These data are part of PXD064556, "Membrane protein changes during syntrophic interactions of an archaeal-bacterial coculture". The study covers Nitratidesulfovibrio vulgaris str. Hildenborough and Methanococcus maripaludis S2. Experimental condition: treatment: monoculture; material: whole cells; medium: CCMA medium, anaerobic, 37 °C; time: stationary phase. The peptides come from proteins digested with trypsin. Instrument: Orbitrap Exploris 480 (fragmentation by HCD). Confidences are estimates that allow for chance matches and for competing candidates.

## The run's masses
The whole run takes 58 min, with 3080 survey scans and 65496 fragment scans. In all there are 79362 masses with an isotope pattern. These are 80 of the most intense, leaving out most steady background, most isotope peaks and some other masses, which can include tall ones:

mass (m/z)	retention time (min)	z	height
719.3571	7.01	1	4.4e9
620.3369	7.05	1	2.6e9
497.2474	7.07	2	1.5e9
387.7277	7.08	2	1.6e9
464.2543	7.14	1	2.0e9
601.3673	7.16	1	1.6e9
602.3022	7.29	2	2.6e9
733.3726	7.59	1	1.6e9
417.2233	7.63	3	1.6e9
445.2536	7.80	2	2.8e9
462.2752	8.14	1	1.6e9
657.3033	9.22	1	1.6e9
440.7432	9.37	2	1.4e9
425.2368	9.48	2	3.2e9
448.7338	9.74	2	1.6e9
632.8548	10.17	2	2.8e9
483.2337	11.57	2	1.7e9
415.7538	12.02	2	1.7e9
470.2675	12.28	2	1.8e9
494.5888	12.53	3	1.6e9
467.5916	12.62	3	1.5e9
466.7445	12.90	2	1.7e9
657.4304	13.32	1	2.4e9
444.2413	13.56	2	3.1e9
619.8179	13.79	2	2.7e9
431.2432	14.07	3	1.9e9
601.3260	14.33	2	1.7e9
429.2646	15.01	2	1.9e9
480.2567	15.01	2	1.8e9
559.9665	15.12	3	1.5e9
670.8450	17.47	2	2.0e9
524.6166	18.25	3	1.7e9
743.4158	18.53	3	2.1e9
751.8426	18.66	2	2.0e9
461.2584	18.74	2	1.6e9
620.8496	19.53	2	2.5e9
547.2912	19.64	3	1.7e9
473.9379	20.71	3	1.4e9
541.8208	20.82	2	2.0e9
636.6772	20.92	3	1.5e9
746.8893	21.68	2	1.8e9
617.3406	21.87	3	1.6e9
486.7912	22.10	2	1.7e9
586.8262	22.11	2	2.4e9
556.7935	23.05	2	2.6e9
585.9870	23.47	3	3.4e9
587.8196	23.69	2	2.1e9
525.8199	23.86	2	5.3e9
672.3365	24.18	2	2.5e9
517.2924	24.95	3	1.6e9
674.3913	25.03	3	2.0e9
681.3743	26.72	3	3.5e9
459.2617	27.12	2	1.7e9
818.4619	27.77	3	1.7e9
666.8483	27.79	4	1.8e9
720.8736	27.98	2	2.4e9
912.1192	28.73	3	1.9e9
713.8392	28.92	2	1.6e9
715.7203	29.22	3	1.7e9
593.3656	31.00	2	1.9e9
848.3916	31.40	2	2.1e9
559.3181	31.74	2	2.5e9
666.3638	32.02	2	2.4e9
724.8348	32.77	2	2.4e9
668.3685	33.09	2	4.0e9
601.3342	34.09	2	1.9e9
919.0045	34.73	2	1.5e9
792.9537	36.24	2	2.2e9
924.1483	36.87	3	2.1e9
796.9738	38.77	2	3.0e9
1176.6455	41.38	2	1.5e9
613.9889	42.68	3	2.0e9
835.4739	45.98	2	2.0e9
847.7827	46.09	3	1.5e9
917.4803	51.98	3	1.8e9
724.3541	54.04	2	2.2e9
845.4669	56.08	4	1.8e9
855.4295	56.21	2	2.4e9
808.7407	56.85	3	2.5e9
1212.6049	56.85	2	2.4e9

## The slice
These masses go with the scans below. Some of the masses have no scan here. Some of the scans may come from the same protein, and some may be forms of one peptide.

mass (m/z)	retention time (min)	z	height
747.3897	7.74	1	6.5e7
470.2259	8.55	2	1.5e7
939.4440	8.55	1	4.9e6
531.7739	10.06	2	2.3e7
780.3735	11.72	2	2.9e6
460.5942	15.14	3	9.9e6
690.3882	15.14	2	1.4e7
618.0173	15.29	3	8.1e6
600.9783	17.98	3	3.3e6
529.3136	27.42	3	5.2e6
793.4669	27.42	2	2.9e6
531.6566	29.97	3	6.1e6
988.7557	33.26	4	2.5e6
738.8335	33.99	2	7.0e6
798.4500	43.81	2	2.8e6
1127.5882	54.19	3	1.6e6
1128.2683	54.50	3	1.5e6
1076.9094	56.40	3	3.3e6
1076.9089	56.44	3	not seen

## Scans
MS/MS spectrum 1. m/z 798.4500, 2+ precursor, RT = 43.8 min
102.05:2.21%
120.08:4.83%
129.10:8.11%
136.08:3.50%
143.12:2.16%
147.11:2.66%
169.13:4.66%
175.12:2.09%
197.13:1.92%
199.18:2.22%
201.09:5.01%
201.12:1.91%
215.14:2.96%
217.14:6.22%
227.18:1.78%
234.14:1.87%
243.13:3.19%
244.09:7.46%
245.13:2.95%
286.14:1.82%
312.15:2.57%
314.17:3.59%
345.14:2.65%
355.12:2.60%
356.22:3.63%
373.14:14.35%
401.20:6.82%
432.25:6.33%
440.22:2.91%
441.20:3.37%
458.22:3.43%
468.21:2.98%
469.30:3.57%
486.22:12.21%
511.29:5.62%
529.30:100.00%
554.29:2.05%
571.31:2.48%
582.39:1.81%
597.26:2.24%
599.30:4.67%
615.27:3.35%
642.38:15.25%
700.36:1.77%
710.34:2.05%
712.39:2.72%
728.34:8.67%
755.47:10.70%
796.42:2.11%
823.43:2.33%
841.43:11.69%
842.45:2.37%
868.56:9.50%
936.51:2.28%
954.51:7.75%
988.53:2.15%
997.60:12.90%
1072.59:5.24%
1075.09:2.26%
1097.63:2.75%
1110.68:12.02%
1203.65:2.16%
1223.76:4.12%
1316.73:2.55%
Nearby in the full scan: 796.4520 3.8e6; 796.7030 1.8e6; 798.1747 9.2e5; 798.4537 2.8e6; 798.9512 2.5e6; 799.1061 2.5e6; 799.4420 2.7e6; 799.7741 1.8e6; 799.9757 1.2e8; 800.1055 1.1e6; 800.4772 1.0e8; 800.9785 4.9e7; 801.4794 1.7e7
Peaks accounted for: 147.11 y1; 234.14 y2; 432.25 y4; 529.30 y5; 642.38 y6; 755.47 y7; 868.56 y8; 997.60 y9; 1110.68 y10; 1223.76 y11; 244.09 b3; 373.14 b4; 486.22 b5; 599.30 b6; 728.34 b7; 841.43 b8; 954.51 b9; 129.10 y1-H2O; 511.29 y5-H2O; 355.12 b4-H2O; 468.21 b5-H2O; 710.34 b7-H2O; 823.43 b8-H2O; 936.51 b9-H2O; 345.14 a4; 458.22 a5; 571.31 a6; 700.36 a7; 199.18 internal IL-CO; 201.09 internal AE; 215.14 internal EI-CO; 227.18 internal IL; 243.13 internal EI; 286.14 internal PTS; 314.17 internal AEI; 356.22 internal EIL; 469.30 internal ILEL; 102.05 imm(E)
Assignment: GDAEILELIIPPTSK
Assignment confidence: 50%
Lower-ranked matches: GDAEILELLIPPTSK [50%]
The sequence fits with Ile and with Leu.

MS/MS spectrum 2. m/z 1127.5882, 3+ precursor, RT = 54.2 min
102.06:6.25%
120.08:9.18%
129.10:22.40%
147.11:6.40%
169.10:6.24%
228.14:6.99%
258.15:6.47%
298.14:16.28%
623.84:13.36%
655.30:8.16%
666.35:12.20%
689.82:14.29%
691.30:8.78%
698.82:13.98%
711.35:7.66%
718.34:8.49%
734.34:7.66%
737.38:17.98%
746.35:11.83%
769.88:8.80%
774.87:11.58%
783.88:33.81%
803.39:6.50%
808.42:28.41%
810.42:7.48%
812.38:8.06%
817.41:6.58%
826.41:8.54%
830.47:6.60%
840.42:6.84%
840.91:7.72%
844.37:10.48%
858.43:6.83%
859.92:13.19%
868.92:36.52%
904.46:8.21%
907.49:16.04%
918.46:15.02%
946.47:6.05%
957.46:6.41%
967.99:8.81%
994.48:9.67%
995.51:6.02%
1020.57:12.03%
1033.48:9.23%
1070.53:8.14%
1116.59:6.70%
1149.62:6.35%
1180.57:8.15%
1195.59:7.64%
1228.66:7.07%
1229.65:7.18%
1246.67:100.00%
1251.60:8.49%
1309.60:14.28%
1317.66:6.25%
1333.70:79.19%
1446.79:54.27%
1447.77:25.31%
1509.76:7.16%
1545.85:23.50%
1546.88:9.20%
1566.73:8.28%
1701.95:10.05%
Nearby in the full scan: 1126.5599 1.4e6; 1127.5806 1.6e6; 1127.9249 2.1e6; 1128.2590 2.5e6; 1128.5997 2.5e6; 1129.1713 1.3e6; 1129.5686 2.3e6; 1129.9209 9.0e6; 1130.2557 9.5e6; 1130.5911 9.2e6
Peaks accounted for: 147.11 y1; 666.35 y5; 737.38 y6; 808.42 y7; 907.49 y8; 1020.57 y9; 1149.62 y10; 1246.67 y11; 623.84 y11²⁺; 1333.70 y12; 1446.79 y13; 1545.85 y14; 1701.95 y16; 691.30 b6; 1033.48 b9; 1180.57 b10; 1309.60 b11; 655.30 b11²⁺; 698.82 b12²⁺; 1566.73 b14; 783.88 b14²⁺; 840.42 b15²⁺; 868.92 b16²⁺; 918.46 b17²⁺; 967.99 b18²⁺; 1116.59 b21²⁺; 129.10 y1-H2O; 258.15 y2-H2O; 1228.66 y11-H2O; 1229.65 y11-NH3; 169.10 b2-H2O; 298.14 b3-H2O; 689.82 b12-H2O²⁺; 746.35 b13-H2O²⁺; 774.87 b14-H2O²⁺; 859.92 b16-H2O²⁺; 228.14 internal GIG; 718.34 internal PDYKDV; 102.06 imm(E); 120.08 imm(F); 840.91 b15²⁺ M+1
Assignment: VSEPDYKDVFESLGIGVVISPELVAANYIEK
Assignment confidence: 99%
Lower-ranked matches: none found

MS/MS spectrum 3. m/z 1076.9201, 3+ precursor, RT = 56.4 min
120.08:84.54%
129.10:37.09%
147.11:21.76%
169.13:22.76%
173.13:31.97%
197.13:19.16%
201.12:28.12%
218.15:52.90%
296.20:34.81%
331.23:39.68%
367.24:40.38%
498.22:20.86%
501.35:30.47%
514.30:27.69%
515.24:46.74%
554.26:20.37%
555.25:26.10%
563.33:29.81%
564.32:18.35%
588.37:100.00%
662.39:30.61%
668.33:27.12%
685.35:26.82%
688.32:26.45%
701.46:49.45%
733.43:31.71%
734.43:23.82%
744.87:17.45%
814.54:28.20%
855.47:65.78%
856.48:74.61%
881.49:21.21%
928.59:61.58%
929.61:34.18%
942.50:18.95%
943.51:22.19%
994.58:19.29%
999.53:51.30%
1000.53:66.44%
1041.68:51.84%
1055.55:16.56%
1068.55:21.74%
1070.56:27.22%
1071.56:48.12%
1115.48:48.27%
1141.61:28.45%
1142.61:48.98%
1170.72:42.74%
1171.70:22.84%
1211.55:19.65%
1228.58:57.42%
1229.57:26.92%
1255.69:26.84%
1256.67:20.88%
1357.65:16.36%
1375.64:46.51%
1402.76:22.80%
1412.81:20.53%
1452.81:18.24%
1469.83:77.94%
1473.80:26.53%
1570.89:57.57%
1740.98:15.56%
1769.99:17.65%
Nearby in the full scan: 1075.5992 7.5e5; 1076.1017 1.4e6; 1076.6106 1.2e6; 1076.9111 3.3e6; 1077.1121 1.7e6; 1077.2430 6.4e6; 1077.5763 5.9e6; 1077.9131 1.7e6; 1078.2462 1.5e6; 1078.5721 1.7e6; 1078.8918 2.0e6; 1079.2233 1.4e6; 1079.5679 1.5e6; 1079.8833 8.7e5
Peaks accounted for: 147.11 y1; 218.15 y2; 331.23 y3; 501.35 y5; 588.37 y6; 701.46 y7; 814.54 y8; 928.59 y9; 1041.68 y10; 1170.72 y11; 1412.81 y13; 1469.83 y14; 1570.89 y15; 1740.98 y17; 201.12 b2; 515.24 b5; 685.35 b7; 1115.48 b11; 1228.58 b12; 1375.64 b13; 129.10 y1-H2O; 1452.81 y14-NH3; 498.22 b5-NH3; 554.26 b6-H2O; 555.25 b6-NH3; 668.33 b7-NH3; 1211.55 b12-NH3; 1357.65 b13-H2O; 173.13 a2; 120.08 imm(F)
Assignment: SLENAGIEDADIFIAVTGNQEINLISGLIAK
Assignment confidence: 90%
Lower-ranked matches: none found
Probable co-eluting peptide: QAAIPVVAFIAAGSPPMILER (2+, m/z 1076.11): 855.47 y7; 999.53 y9; 1070.56 y10; 1141.61 y11

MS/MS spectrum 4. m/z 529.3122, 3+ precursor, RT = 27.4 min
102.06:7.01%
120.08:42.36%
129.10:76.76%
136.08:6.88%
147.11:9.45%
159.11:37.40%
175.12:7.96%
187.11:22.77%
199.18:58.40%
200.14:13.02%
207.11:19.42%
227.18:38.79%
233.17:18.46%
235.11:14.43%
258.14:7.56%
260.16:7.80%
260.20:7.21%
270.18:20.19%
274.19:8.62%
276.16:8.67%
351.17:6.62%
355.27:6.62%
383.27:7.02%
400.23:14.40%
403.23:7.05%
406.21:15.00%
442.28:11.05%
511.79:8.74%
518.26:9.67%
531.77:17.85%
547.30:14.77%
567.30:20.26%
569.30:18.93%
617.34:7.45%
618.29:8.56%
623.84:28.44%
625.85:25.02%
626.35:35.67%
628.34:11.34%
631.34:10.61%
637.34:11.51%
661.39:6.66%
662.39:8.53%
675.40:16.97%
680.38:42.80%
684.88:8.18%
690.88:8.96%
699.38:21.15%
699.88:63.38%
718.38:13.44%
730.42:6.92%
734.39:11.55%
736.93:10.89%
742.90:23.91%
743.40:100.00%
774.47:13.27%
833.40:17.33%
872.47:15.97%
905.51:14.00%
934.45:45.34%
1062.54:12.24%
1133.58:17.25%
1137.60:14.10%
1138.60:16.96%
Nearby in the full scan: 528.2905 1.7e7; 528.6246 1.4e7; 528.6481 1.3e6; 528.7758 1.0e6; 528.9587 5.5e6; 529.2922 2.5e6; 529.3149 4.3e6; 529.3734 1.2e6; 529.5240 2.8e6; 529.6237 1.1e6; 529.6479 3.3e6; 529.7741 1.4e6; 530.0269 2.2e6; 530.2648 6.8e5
Peaks accounted for: 175.12 y1; 274.19 y2; 403.23 y3; 518.26 y4; 631.34 y5; 718.38 y6; 833.40 y7; 934.45 y8; 1062.54 y9; 531.77 y9²⁺; 1133.58 y10; 567.30 y10²⁺; 623.84 y11²⁺; 680.38 y12²⁺; 736.93 y13²⁺; 227.18 b2; 199.18 a2; 102.06 imm(E)
Assignment: ILILAKTDSLDEVR
Assignment confidence: 99%
Lower-ranked matches: none found

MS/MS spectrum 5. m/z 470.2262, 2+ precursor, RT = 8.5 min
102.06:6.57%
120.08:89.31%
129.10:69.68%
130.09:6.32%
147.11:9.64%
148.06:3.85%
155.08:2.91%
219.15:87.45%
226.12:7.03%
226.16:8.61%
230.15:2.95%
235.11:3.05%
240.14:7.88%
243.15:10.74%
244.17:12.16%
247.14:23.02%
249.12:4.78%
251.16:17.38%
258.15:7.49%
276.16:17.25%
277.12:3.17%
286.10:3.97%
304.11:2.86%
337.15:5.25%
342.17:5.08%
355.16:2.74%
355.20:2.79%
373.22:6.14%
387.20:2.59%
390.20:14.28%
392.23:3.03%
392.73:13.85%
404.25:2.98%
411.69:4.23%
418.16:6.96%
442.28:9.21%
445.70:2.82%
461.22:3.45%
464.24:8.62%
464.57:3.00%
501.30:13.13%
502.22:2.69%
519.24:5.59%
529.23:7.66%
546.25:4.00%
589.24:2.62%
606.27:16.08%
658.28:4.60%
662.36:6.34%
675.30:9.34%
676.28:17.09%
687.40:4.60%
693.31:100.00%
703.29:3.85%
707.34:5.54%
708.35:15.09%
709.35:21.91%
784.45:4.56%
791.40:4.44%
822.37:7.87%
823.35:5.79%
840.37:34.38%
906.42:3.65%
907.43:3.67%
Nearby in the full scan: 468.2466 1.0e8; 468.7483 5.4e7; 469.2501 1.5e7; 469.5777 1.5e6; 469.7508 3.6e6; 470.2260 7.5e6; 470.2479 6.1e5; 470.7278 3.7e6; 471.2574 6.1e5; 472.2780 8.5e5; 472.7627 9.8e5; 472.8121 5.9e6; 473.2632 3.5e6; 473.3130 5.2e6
Peaks accounted for: 148.06 y1; 276.16 y2; 390.20 y3; 519.24 y4; 606.27 y5; 693.31 y6; 840.37 y7; 247.14 b2; 258.15 y2-H2O; 502.22 y4-NH3; 589.24 y5-NH3; 675.30 y6-H2O; 676.28 y6-NH3; 822.37 y7-H2O; 823.35 y7-NH3; 411.69 y7-H2O²⁺; 219.15 a2; 461.22 parent-H2O²⁺; 235.11 internal FS; 243.15 internal NK; 286.10 internal SSE-H2O; 304.11 internal SSE; 418.16 internal SSEN; 102.06 imm(E); 120.08 imm(F)
Assignment: VFSSENKE
Assignment confidence: 99%
Lower-ranked matches: none found

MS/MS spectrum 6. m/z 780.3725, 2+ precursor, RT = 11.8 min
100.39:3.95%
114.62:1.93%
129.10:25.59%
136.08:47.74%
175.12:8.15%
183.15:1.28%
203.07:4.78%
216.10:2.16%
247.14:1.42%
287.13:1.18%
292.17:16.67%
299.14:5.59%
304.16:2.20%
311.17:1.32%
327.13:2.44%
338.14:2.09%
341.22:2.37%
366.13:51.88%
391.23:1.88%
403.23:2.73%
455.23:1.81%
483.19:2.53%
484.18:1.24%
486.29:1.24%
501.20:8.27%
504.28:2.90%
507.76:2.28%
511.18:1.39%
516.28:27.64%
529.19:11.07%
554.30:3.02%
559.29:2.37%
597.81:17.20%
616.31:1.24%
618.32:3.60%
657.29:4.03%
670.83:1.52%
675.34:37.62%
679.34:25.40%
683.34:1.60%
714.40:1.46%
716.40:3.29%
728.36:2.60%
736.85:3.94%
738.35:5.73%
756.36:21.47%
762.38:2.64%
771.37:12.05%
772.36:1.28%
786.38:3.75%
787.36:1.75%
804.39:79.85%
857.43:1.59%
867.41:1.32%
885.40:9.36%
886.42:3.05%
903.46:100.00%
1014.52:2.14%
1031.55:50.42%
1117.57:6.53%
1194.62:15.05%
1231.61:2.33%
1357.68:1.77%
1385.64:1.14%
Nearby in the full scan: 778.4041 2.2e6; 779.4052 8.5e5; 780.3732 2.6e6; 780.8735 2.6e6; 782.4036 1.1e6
Peaks accounted for: 175.12 y1; 304.16 y2; 403.23 y3; 504.28 y4; 618.32 y5; 675.34 y6; 804.39 y7; 903.46 y8; 1031.55 y9; 516.28 y9²⁺; 1194.62 y10; 597.81 y10²⁺; 1357.68 y11; 679.34 y11²⁺; 736.85 y12²⁺; 203.07 b2; 366.13 b3; 529.19 b4; 657.29 b5; 756.36 b6; 885.40 b7; 287.13 y2-NH3; 786.38 y7-H2O; 787.36 y7-NH3; 1014.52 y9-NH3; 507.76 y9-NH3²⁺; 670.83 y11-NH3²⁺; 511.18 b4-H2O; 738.35 b6-H2O; 338.14 a3; 501.20 a4; 728.36 a6; 771.37 parent-H2O²⁺; 216.10 internal NT; 292.17 internal YK; 299.14 internal YY-CO; 327.13 internal YY; 391.23 internal YKV; 455.23 internal YYK; 554.30 internal YYKV; 136.08 imm(Y)
Assignment: SDYYKVEGNTVER
Assignment confidence: 99%
Lower-ranked matches: none found

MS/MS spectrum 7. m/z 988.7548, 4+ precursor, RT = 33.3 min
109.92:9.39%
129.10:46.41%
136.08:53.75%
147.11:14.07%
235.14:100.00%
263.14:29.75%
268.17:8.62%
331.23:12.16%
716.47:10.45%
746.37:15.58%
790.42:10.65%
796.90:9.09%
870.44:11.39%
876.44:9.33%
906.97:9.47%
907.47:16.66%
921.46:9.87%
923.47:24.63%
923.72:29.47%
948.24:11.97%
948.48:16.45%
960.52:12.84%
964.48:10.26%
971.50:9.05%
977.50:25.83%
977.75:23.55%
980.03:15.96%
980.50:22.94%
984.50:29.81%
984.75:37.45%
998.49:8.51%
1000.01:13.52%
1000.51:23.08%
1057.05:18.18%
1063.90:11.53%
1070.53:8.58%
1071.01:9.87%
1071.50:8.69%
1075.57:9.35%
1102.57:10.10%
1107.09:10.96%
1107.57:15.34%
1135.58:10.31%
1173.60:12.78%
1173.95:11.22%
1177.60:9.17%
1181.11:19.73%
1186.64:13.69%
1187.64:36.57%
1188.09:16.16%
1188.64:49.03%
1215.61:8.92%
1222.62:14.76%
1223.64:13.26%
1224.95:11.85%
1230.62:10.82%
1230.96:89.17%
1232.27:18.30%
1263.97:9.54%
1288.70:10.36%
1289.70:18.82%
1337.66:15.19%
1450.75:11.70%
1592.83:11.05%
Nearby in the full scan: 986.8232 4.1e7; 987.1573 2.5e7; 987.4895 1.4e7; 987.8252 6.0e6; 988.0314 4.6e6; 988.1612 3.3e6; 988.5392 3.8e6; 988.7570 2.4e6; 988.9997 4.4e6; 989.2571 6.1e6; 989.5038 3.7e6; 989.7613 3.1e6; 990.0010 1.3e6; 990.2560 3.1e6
Peaks accounted for: -
Assignment: unidentified

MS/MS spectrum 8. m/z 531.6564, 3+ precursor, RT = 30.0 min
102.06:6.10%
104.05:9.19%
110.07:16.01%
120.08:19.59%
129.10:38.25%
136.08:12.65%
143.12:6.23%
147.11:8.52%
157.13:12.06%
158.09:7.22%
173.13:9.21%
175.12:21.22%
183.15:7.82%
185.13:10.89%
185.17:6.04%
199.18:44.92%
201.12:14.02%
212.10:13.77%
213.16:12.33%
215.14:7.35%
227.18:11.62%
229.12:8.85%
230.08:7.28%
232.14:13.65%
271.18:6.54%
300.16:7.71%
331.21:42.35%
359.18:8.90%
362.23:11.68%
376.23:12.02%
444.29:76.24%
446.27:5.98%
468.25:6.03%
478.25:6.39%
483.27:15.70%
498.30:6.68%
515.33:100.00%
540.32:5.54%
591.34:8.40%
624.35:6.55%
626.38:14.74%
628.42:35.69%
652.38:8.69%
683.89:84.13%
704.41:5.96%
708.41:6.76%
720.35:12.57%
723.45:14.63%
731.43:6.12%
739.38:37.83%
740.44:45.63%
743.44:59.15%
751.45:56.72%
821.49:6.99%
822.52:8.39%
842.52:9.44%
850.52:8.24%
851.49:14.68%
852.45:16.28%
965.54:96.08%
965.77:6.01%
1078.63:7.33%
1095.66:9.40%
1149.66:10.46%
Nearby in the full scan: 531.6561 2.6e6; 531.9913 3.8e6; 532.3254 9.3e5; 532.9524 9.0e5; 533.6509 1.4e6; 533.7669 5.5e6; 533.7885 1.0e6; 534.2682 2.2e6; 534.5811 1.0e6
Peaks accounted for: 175.12 y1; 232.14 y2; 331.21 y3; 444.29 y4; 515.33 y5; 628.42 y6; 743.44 y7; 842.52 y8; 1095.66 y11; 626.38 y12²⁺; 683.89 y13²⁺; 740.44 y14²⁺; 227.18 b2; 498.30 b4; 652.38 b6; 751.45 b7; 376.23 b7²⁺; 850.52 b8; 965.54 b9; 483.27 b9²⁺; 1078.63 b10; 1149.66 b11; 158.09 y1-NH3; 731.43 y14-H2O²⁺; 199.18 a2; 723.45 a7; 822.52 a8; 157.13 internal LA-CO; 185.13 internal LA; 185.17 internal IV-CO; 201.12 internal ID-CO; 213.16 internal IV; 229.12 internal ID; 300.16 internal DLA; 468.25 internal PGVVD
Assignment: LIDRPGVVDLAIVGR
Assignment confidence: 99%
Lower-ranked matches: none found

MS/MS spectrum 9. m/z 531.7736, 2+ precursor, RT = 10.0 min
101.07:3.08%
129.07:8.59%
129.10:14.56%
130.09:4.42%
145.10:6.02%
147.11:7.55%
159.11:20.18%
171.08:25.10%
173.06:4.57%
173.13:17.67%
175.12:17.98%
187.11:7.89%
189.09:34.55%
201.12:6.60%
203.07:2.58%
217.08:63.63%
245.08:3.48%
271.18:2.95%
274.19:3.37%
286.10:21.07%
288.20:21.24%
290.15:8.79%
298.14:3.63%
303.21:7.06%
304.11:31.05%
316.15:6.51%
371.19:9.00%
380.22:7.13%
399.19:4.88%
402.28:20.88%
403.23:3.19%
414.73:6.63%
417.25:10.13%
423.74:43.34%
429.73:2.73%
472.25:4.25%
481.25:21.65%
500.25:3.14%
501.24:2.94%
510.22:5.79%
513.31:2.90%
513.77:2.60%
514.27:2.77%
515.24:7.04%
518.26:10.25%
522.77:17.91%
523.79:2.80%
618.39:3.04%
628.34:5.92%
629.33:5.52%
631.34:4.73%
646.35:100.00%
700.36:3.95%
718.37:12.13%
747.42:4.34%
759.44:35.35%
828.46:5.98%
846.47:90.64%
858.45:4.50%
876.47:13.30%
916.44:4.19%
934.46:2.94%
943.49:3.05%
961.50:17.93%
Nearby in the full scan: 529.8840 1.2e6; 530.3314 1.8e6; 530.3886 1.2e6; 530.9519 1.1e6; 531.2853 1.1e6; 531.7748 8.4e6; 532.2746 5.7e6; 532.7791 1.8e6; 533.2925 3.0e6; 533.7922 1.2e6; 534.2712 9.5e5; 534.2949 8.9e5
Peaks accounted for: 147.11 y1; 303.21 y2; 402.28 y3; 646.35 y5; 759.44 y6; 380.22 y6²⁺; 846.47 y7; 423.74 y7²⁺; 961.50 y8; 481.25 y8²⁺; 217.08 b2; 304.11 b3; 916.44 b8; 129.10 y1-H2O; 130.09 y1-NH3; 513.31 y4-H2O; 628.34 y5-H2O; 629.33 y5-NH3; 828.46 y7-H2O; 414.73 y7-H2O²⁺; 943.49 y8-H2O; 472.25 y8-H2O²⁺; 286.10 b3-H2O; 399.19 b4-H2O; 189.09 a2; 522.77 parent-H2O²⁺; 173.13 internal SL-CO; 201.12 internal SL; 203.07 internal DS; 245.08 internal DE; 298.14 internal DSL-H2O; 316.15 internal DSL; 500.25 internal DEVR
Assignment: TDSLDEVRK
Assignment confidence: 90%
Lower-ranked matches: none found

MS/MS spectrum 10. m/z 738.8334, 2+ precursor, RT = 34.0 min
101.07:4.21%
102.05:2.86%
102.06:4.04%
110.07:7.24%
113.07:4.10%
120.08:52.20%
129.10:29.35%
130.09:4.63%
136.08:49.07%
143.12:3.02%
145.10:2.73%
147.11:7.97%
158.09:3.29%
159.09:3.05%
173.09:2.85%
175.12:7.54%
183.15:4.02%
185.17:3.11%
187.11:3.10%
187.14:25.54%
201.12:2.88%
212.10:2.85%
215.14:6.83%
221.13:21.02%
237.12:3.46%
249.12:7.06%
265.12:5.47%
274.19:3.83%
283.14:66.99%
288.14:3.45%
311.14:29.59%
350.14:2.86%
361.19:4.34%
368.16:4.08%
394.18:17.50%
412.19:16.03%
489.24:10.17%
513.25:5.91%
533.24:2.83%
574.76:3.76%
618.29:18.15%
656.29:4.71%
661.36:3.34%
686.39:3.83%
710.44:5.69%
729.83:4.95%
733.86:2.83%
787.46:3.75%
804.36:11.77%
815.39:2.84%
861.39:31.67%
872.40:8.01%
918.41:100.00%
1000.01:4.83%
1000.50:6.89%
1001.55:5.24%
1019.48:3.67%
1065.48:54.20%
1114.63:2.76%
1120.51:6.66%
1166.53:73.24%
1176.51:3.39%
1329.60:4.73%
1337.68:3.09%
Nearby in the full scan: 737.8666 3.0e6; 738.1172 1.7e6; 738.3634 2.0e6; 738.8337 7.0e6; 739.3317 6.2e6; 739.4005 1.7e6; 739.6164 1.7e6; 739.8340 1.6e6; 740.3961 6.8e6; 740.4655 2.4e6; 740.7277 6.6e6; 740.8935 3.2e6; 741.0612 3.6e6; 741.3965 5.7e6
Peaks accounted for: -
Assignment: unassigned

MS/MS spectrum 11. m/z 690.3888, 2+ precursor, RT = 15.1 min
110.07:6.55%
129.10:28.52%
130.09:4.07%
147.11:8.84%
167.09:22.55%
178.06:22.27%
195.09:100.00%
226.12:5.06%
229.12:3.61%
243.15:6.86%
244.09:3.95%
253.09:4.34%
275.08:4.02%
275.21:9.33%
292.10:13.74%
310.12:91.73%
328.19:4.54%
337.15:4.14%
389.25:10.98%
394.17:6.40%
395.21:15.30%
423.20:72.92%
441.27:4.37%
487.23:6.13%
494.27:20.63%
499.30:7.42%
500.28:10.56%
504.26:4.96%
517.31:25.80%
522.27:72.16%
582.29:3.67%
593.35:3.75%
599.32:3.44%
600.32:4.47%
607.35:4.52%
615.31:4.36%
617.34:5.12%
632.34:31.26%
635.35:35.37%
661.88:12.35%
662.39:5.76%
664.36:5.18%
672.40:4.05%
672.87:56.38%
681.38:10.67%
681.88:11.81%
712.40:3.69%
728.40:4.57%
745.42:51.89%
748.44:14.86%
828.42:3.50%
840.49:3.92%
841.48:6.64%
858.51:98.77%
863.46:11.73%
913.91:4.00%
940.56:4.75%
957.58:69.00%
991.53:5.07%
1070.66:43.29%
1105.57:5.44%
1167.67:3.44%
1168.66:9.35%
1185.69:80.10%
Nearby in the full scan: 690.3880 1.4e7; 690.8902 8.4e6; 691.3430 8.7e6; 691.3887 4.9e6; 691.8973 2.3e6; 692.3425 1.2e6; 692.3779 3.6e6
Peaks accounted for: 147.11 y1; 275.21 y2; 389.25 y3; 517.31 y4; 632.34 y5; 745.42 y6; 858.51 y7; 957.58 y8; 1070.66 y9; 1185.69 y10; 593.35 y10²⁺; 661.88 y11²⁺; 195.09 b2; 310.12 b3; 423.20 b4; 522.27 b5; 635.35 b6; 748.44 b7; 863.46 b8; 991.53 b9; 1105.57 b10; 129.10 y1-H2O; 130.09 y1-NH3; 499.30 y4-H2O; 500.28 y4-NH3; 615.31 y5-NH3; 728.40 y6-NH3; 840.49 y7-H2O; 841.48 y7-NH3; 1167.67 y10-H2O; 1168.66 y10-NH3; 292.10 b3-H2O; 504.26 b5-H2O; 167.09 a2; 395.21 a4; 494.27 a5; 607.35 a6; 681.38 parent-H2O²⁺; 681.88 parent-NH3²⁺; 229.12 internal DL; 243.15 internal NK; 244.09 internal DQ; 253.09 internal HD; 328.19 internal DLV; 441.27 internal DLVI; 110.07 imm(H)
Assignment: GHDLVILDQNKK
Assignment confidence: 50%
Lower-ranked matches: GHDLVLLDQNKK [50%]
The sequence fits with Ile and with Leu.

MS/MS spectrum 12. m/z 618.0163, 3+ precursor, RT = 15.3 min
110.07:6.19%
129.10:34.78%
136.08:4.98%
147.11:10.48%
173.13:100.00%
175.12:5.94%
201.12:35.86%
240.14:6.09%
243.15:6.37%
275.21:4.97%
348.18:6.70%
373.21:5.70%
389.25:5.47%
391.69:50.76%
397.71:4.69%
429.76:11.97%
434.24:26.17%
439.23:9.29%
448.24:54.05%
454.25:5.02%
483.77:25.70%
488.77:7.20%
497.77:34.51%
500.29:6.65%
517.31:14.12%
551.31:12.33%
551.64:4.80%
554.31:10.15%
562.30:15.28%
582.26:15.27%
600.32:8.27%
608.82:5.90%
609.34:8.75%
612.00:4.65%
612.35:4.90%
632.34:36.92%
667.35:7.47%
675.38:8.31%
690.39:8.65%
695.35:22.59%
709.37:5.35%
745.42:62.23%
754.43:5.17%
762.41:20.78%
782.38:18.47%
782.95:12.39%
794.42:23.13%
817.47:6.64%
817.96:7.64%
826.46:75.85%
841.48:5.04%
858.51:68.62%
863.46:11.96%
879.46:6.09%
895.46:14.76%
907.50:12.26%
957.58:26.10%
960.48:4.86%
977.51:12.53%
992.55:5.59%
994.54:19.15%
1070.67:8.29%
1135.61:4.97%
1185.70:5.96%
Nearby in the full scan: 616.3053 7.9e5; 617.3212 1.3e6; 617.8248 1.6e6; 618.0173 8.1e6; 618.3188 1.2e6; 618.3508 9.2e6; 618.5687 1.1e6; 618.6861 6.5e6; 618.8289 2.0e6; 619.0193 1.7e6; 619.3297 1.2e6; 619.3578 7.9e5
Peaks accounted for: 147.11 y1; 275.21 y2; 389.25 y3; 517.31 y4; 632.34 y5; 745.42 y6; 373.21 y6²⁺; 858.51 y7; 429.76 y7²⁺; 957.58 y8; 1070.67 y9; 1185.70 y10; 690.39 y12²⁺; 754.43 y13²⁺; 782.95 y14²⁺; 826.46 y15²⁺; 551.31 y15³⁺; 201.12 b2; 667.35 b7; 782.38 b8; 391.69 b8²⁺; 895.46 b9; 448.24 b9²⁺; 994.54 b10; 497.77 b10²⁺; 554.31 b11²⁺; 129.10 y1-H2O; 500.29 y4-NH3; 841.48 y7-NH3; 817.96 y15-NH3²⁺; 439.23 b9-H2O²⁺; 977.51 b10-NH3; 488.77 b10-H2O²⁺; 173.13 a2; 243.15 internal NK; 110.07 imm(H)
Assignment: SLSGKGHDLVILDQNKK
Assignment confidence: 50%
Lower-ranked matches: SLSGKGHDLVLLDQNKK [50%]
The sequence fits with Ile and with Leu.

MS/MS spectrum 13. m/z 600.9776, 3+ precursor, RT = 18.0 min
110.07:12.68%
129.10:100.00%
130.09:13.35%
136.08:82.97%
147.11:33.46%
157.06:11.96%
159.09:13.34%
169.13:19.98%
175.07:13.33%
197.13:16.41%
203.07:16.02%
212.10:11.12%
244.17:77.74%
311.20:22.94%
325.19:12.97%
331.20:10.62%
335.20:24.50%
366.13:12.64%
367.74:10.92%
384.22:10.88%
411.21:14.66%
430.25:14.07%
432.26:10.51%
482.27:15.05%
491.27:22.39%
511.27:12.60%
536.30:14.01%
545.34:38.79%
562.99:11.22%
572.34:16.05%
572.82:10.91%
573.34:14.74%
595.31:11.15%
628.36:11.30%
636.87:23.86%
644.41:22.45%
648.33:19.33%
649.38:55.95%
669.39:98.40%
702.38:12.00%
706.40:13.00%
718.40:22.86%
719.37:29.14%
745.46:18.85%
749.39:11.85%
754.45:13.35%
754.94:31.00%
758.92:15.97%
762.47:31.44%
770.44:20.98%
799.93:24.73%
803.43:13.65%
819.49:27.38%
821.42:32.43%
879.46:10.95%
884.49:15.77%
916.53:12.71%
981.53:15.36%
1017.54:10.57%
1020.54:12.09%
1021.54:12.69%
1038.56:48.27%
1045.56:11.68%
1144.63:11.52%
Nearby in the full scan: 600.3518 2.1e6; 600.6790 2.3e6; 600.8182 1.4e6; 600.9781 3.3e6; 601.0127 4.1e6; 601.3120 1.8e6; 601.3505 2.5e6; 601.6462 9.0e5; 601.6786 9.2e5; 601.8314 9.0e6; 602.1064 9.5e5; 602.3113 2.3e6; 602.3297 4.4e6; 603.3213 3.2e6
Compared with scan 6, this peptide measures about 241.18 Da heavier. Shared peaks include that scan's b2 and b3. Moved by the same mass: that scan's y2 to 545.34 (y4 here), y3 to 644.41 (y5 here), y4 to 745.46 (y6 here), y6 to 916.53 (y8 here), y7 to 1045.56 (y9 here).
Peaks accounted for: 147.11 y1; 545.34 y4; 644.41 y5; 745.46 y6; 430.25 y7²⁺; 916.53 y8; 1045.56 y9; 1144.63 y10; 572.82 y10²⁺; 636.87 y11²⁺; 718.40 y12²⁺; 799.93 y13²⁺; 203.07 b2; 366.13 b3; 129.10 y1-H2O; 130.09 y1-NH3; 628.36 y11-NH3²⁺; 175.07 a2; 595.31 parent-NH3³⁺; 136.08 imm(Y)
Assignment: SDYYKVEGNTVERLK
Assignment confidence: 99%
Lower-ranked matches: none found

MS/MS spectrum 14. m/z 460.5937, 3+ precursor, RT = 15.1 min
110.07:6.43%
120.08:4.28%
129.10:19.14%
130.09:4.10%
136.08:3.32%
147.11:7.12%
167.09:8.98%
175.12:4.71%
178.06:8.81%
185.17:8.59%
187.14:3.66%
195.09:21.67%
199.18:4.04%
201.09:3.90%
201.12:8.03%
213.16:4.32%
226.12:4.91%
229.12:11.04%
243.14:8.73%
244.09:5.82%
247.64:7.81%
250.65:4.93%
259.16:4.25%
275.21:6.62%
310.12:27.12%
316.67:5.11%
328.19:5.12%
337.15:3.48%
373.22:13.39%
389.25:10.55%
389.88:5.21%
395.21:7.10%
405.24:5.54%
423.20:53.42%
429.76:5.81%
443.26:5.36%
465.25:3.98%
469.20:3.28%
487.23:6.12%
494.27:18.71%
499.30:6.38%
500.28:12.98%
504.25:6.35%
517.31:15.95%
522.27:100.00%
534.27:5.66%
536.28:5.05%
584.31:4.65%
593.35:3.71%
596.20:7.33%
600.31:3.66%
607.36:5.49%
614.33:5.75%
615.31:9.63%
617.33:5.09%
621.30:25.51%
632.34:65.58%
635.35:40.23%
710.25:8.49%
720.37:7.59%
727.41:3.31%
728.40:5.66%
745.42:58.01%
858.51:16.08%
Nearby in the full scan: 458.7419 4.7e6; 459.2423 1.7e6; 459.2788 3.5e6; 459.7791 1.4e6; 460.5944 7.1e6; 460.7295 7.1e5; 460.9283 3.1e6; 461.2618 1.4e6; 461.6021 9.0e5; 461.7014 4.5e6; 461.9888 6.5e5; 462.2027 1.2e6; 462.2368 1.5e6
Peaks accounted for: 147.11 y1; 275.21 y2; 389.25 y3; 517.31 y4; 259.16 y4²⁺; 632.34 y5; 316.67 y5²⁺; 745.42 y6; 373.22 y6²⁺; 858.51 y7; 429.76 y7²⁺; 593.35 y10²⁺; 195.09 b2; 310.12 b3; 423.20 b4; 522.27 b5; 635.35 b6; 617.33 b11²⁺; 129.10 y1-H2O; 130.09 y1-NH3; 499.30 y4-H2O; 500.28 y4-NH3; 250.65 y4-NH3²⁺; 614.33 y5-H2O; 615.31 y5-NH3; 727.41 y6-H2O; 728.40 y6-NH3; 504.25 b5-H2O; 167.09 a2; 395.21 a4; 494.27 a5; 607.36 a6; 185.17 internal LV-CO; 201.12 internal DL-CO; 213.16 internal LV; 229.12 internal DL; 243.14 internal NK; 244.09 internal DQ; 328.19 internal DLV; 465.25 internal HDLV; 110.07 imm(H)
Assignment: GHDLVILDQNKK
Assignment confidence: 50%
Lower-ranked matches: GHDLVLLDQNKK [50%]
The sequence fits with Ile and with Leu.

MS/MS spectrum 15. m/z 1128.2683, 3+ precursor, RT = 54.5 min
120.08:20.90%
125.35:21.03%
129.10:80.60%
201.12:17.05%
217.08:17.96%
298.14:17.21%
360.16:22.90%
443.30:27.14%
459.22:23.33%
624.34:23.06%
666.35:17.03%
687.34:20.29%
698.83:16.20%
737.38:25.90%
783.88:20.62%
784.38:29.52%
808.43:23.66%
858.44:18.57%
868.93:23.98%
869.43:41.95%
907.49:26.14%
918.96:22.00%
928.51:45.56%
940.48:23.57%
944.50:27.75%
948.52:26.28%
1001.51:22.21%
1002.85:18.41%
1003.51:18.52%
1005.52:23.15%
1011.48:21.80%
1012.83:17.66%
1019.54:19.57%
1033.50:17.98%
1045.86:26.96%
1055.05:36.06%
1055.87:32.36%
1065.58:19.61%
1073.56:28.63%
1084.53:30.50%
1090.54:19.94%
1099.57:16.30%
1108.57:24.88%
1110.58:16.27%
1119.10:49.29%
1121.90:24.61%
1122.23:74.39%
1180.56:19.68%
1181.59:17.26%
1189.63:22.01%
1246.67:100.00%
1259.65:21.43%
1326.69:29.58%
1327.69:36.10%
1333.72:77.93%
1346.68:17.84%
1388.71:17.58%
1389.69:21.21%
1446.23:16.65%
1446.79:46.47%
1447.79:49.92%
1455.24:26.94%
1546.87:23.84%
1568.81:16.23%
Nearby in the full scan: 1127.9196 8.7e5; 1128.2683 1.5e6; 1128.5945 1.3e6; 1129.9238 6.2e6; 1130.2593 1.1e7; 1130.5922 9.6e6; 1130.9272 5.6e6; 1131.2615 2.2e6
Peaks accounted for: 666.35 y5; 737.38 y6; 808.43 y7; 907.49 y8; 1246.67 y11; 1333.72 y12; 1446.79 y13; 1033.50 b9; 1180.56 b10; 698.83 b12²⁺; 783.88 b14²⁺; 868.93 b16²⁺; 129.10 y1-H2O; 298.14 b3-H2O; 1121.90 parent-NH3³⁺; 120.08 imm(F); 784.38 b14²⁺ M+1; 869.43 b16²⁺ M+1; 1122.23 parent-NH3³⁺ M+1; 1447.79 y13 M+1
Assignment: VSEPDYKDVFESLGIGVVISPELVAANYIEK via the M+2 peak
Assignment confidence: 90%
Lower-ranked matches: none found

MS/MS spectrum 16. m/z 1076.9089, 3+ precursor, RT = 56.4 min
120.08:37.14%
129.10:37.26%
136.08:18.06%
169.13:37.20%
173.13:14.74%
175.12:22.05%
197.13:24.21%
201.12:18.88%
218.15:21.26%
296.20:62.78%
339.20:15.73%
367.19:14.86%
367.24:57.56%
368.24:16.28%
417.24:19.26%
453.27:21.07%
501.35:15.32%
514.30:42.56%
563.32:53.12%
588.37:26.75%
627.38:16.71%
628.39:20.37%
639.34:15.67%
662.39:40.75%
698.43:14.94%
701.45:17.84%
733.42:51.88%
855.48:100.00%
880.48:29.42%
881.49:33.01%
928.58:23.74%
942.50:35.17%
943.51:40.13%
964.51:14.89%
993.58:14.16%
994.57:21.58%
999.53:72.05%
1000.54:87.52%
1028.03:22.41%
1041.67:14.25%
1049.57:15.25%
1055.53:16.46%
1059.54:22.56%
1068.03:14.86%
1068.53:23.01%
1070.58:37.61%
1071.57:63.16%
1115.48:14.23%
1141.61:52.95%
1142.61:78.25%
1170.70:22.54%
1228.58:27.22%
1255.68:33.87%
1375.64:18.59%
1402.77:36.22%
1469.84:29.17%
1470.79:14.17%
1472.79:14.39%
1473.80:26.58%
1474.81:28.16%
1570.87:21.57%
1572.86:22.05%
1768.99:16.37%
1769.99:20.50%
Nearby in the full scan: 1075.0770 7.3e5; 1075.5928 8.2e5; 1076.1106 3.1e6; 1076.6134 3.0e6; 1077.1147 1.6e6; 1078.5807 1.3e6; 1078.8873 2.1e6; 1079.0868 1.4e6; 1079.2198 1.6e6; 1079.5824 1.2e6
The same precursor as scan 3 and at about the same time. Shared peaks include scan 3's y5, y6, y7, y9, y10, y11, y14 and y15.
Peaks accounted for: 218.15 y2; 501.35 y5; 588.37 y6; 701.45 y7; 928.58 y9; 1041.67 y10; 1170.70 y11; 1469.84 y14; 1570.87 y15; 201.12 b2; 1115.48 b11; 1228.58 b12; 1375.64 b13; 129.10 y1-H2O; 173.13 a2; 120.08 imm(F)
Assignment: SLENAGIEDADIFIAVTGNQEINLISGLIAK
Assignment confidence: 90%
Lower-ranked matches: none found
Probable co-eluting peptide: QAAIPVVAFIAAGSPPMILER (2+, m/z 1076.11): 175.12 y1; 417.24 y3; 855.48 y7; 942.50 y8; 999.53 y9; 1141.61 y11; 1472.79 y14

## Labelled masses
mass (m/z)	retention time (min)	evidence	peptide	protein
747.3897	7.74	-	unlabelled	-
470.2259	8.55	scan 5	VFSSENKE	trkA
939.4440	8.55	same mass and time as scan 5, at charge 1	VFSSENKE	trkA
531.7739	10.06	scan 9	TDSLDEVRK	trkA
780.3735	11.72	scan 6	SDYYKVEGNTVER	rps27ae
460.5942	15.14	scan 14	GHDLVILDQNKK (I or L uncertain)	trkA
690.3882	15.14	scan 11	GHDLVILDQNKK (I or L uncertain)	trkA
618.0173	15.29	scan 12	SLSGKGHDLVILDQNKK (I or L uncertain)	trkA
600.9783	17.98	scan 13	SDYYKVEGNTVERLK	rps27ae
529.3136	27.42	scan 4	ILILAKTDSLDEVR	trkA
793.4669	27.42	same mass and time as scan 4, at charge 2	ILILAKTDSLDEVR	trkA
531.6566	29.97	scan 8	LIDRPGVVDLAIVGR	trkA
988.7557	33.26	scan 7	unlabelled	-
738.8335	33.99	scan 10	unlabelled	-
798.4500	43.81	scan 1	GDAEILELIIPPTSK (I or L uncertain)	trkA
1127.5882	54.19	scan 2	VSEPDYKDVFESLGIGVVISPELVAANYIEK	trkA
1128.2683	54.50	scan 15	VSEPDYKDVFESLGIGVVISPELVAANYIEK via the M+2 peak	trkA
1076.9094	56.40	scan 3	SLENAGIEDADIFIAVTGNQEINLISGLIAK	trkA
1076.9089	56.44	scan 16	SLENAGIEDADIFIAVTGNQEINLISGLIAK	trkA

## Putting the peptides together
- Scans 1, 2, 3, 4, 5, 8, 9, 11, 12, 14, 15 and 16: 9 peptides of Trk system potassium uptake protein A (trkA, Q6LWV5). These scans cover residues 18-34, 57-87, 98-158 and 199-221 of its 221 residues.
- Scans 6 and 13: 2 peptides of Small ribosomal subunit protein eS31 (rps27ae, Q6M029). These scans cover residues 14-28 of its 67 residues.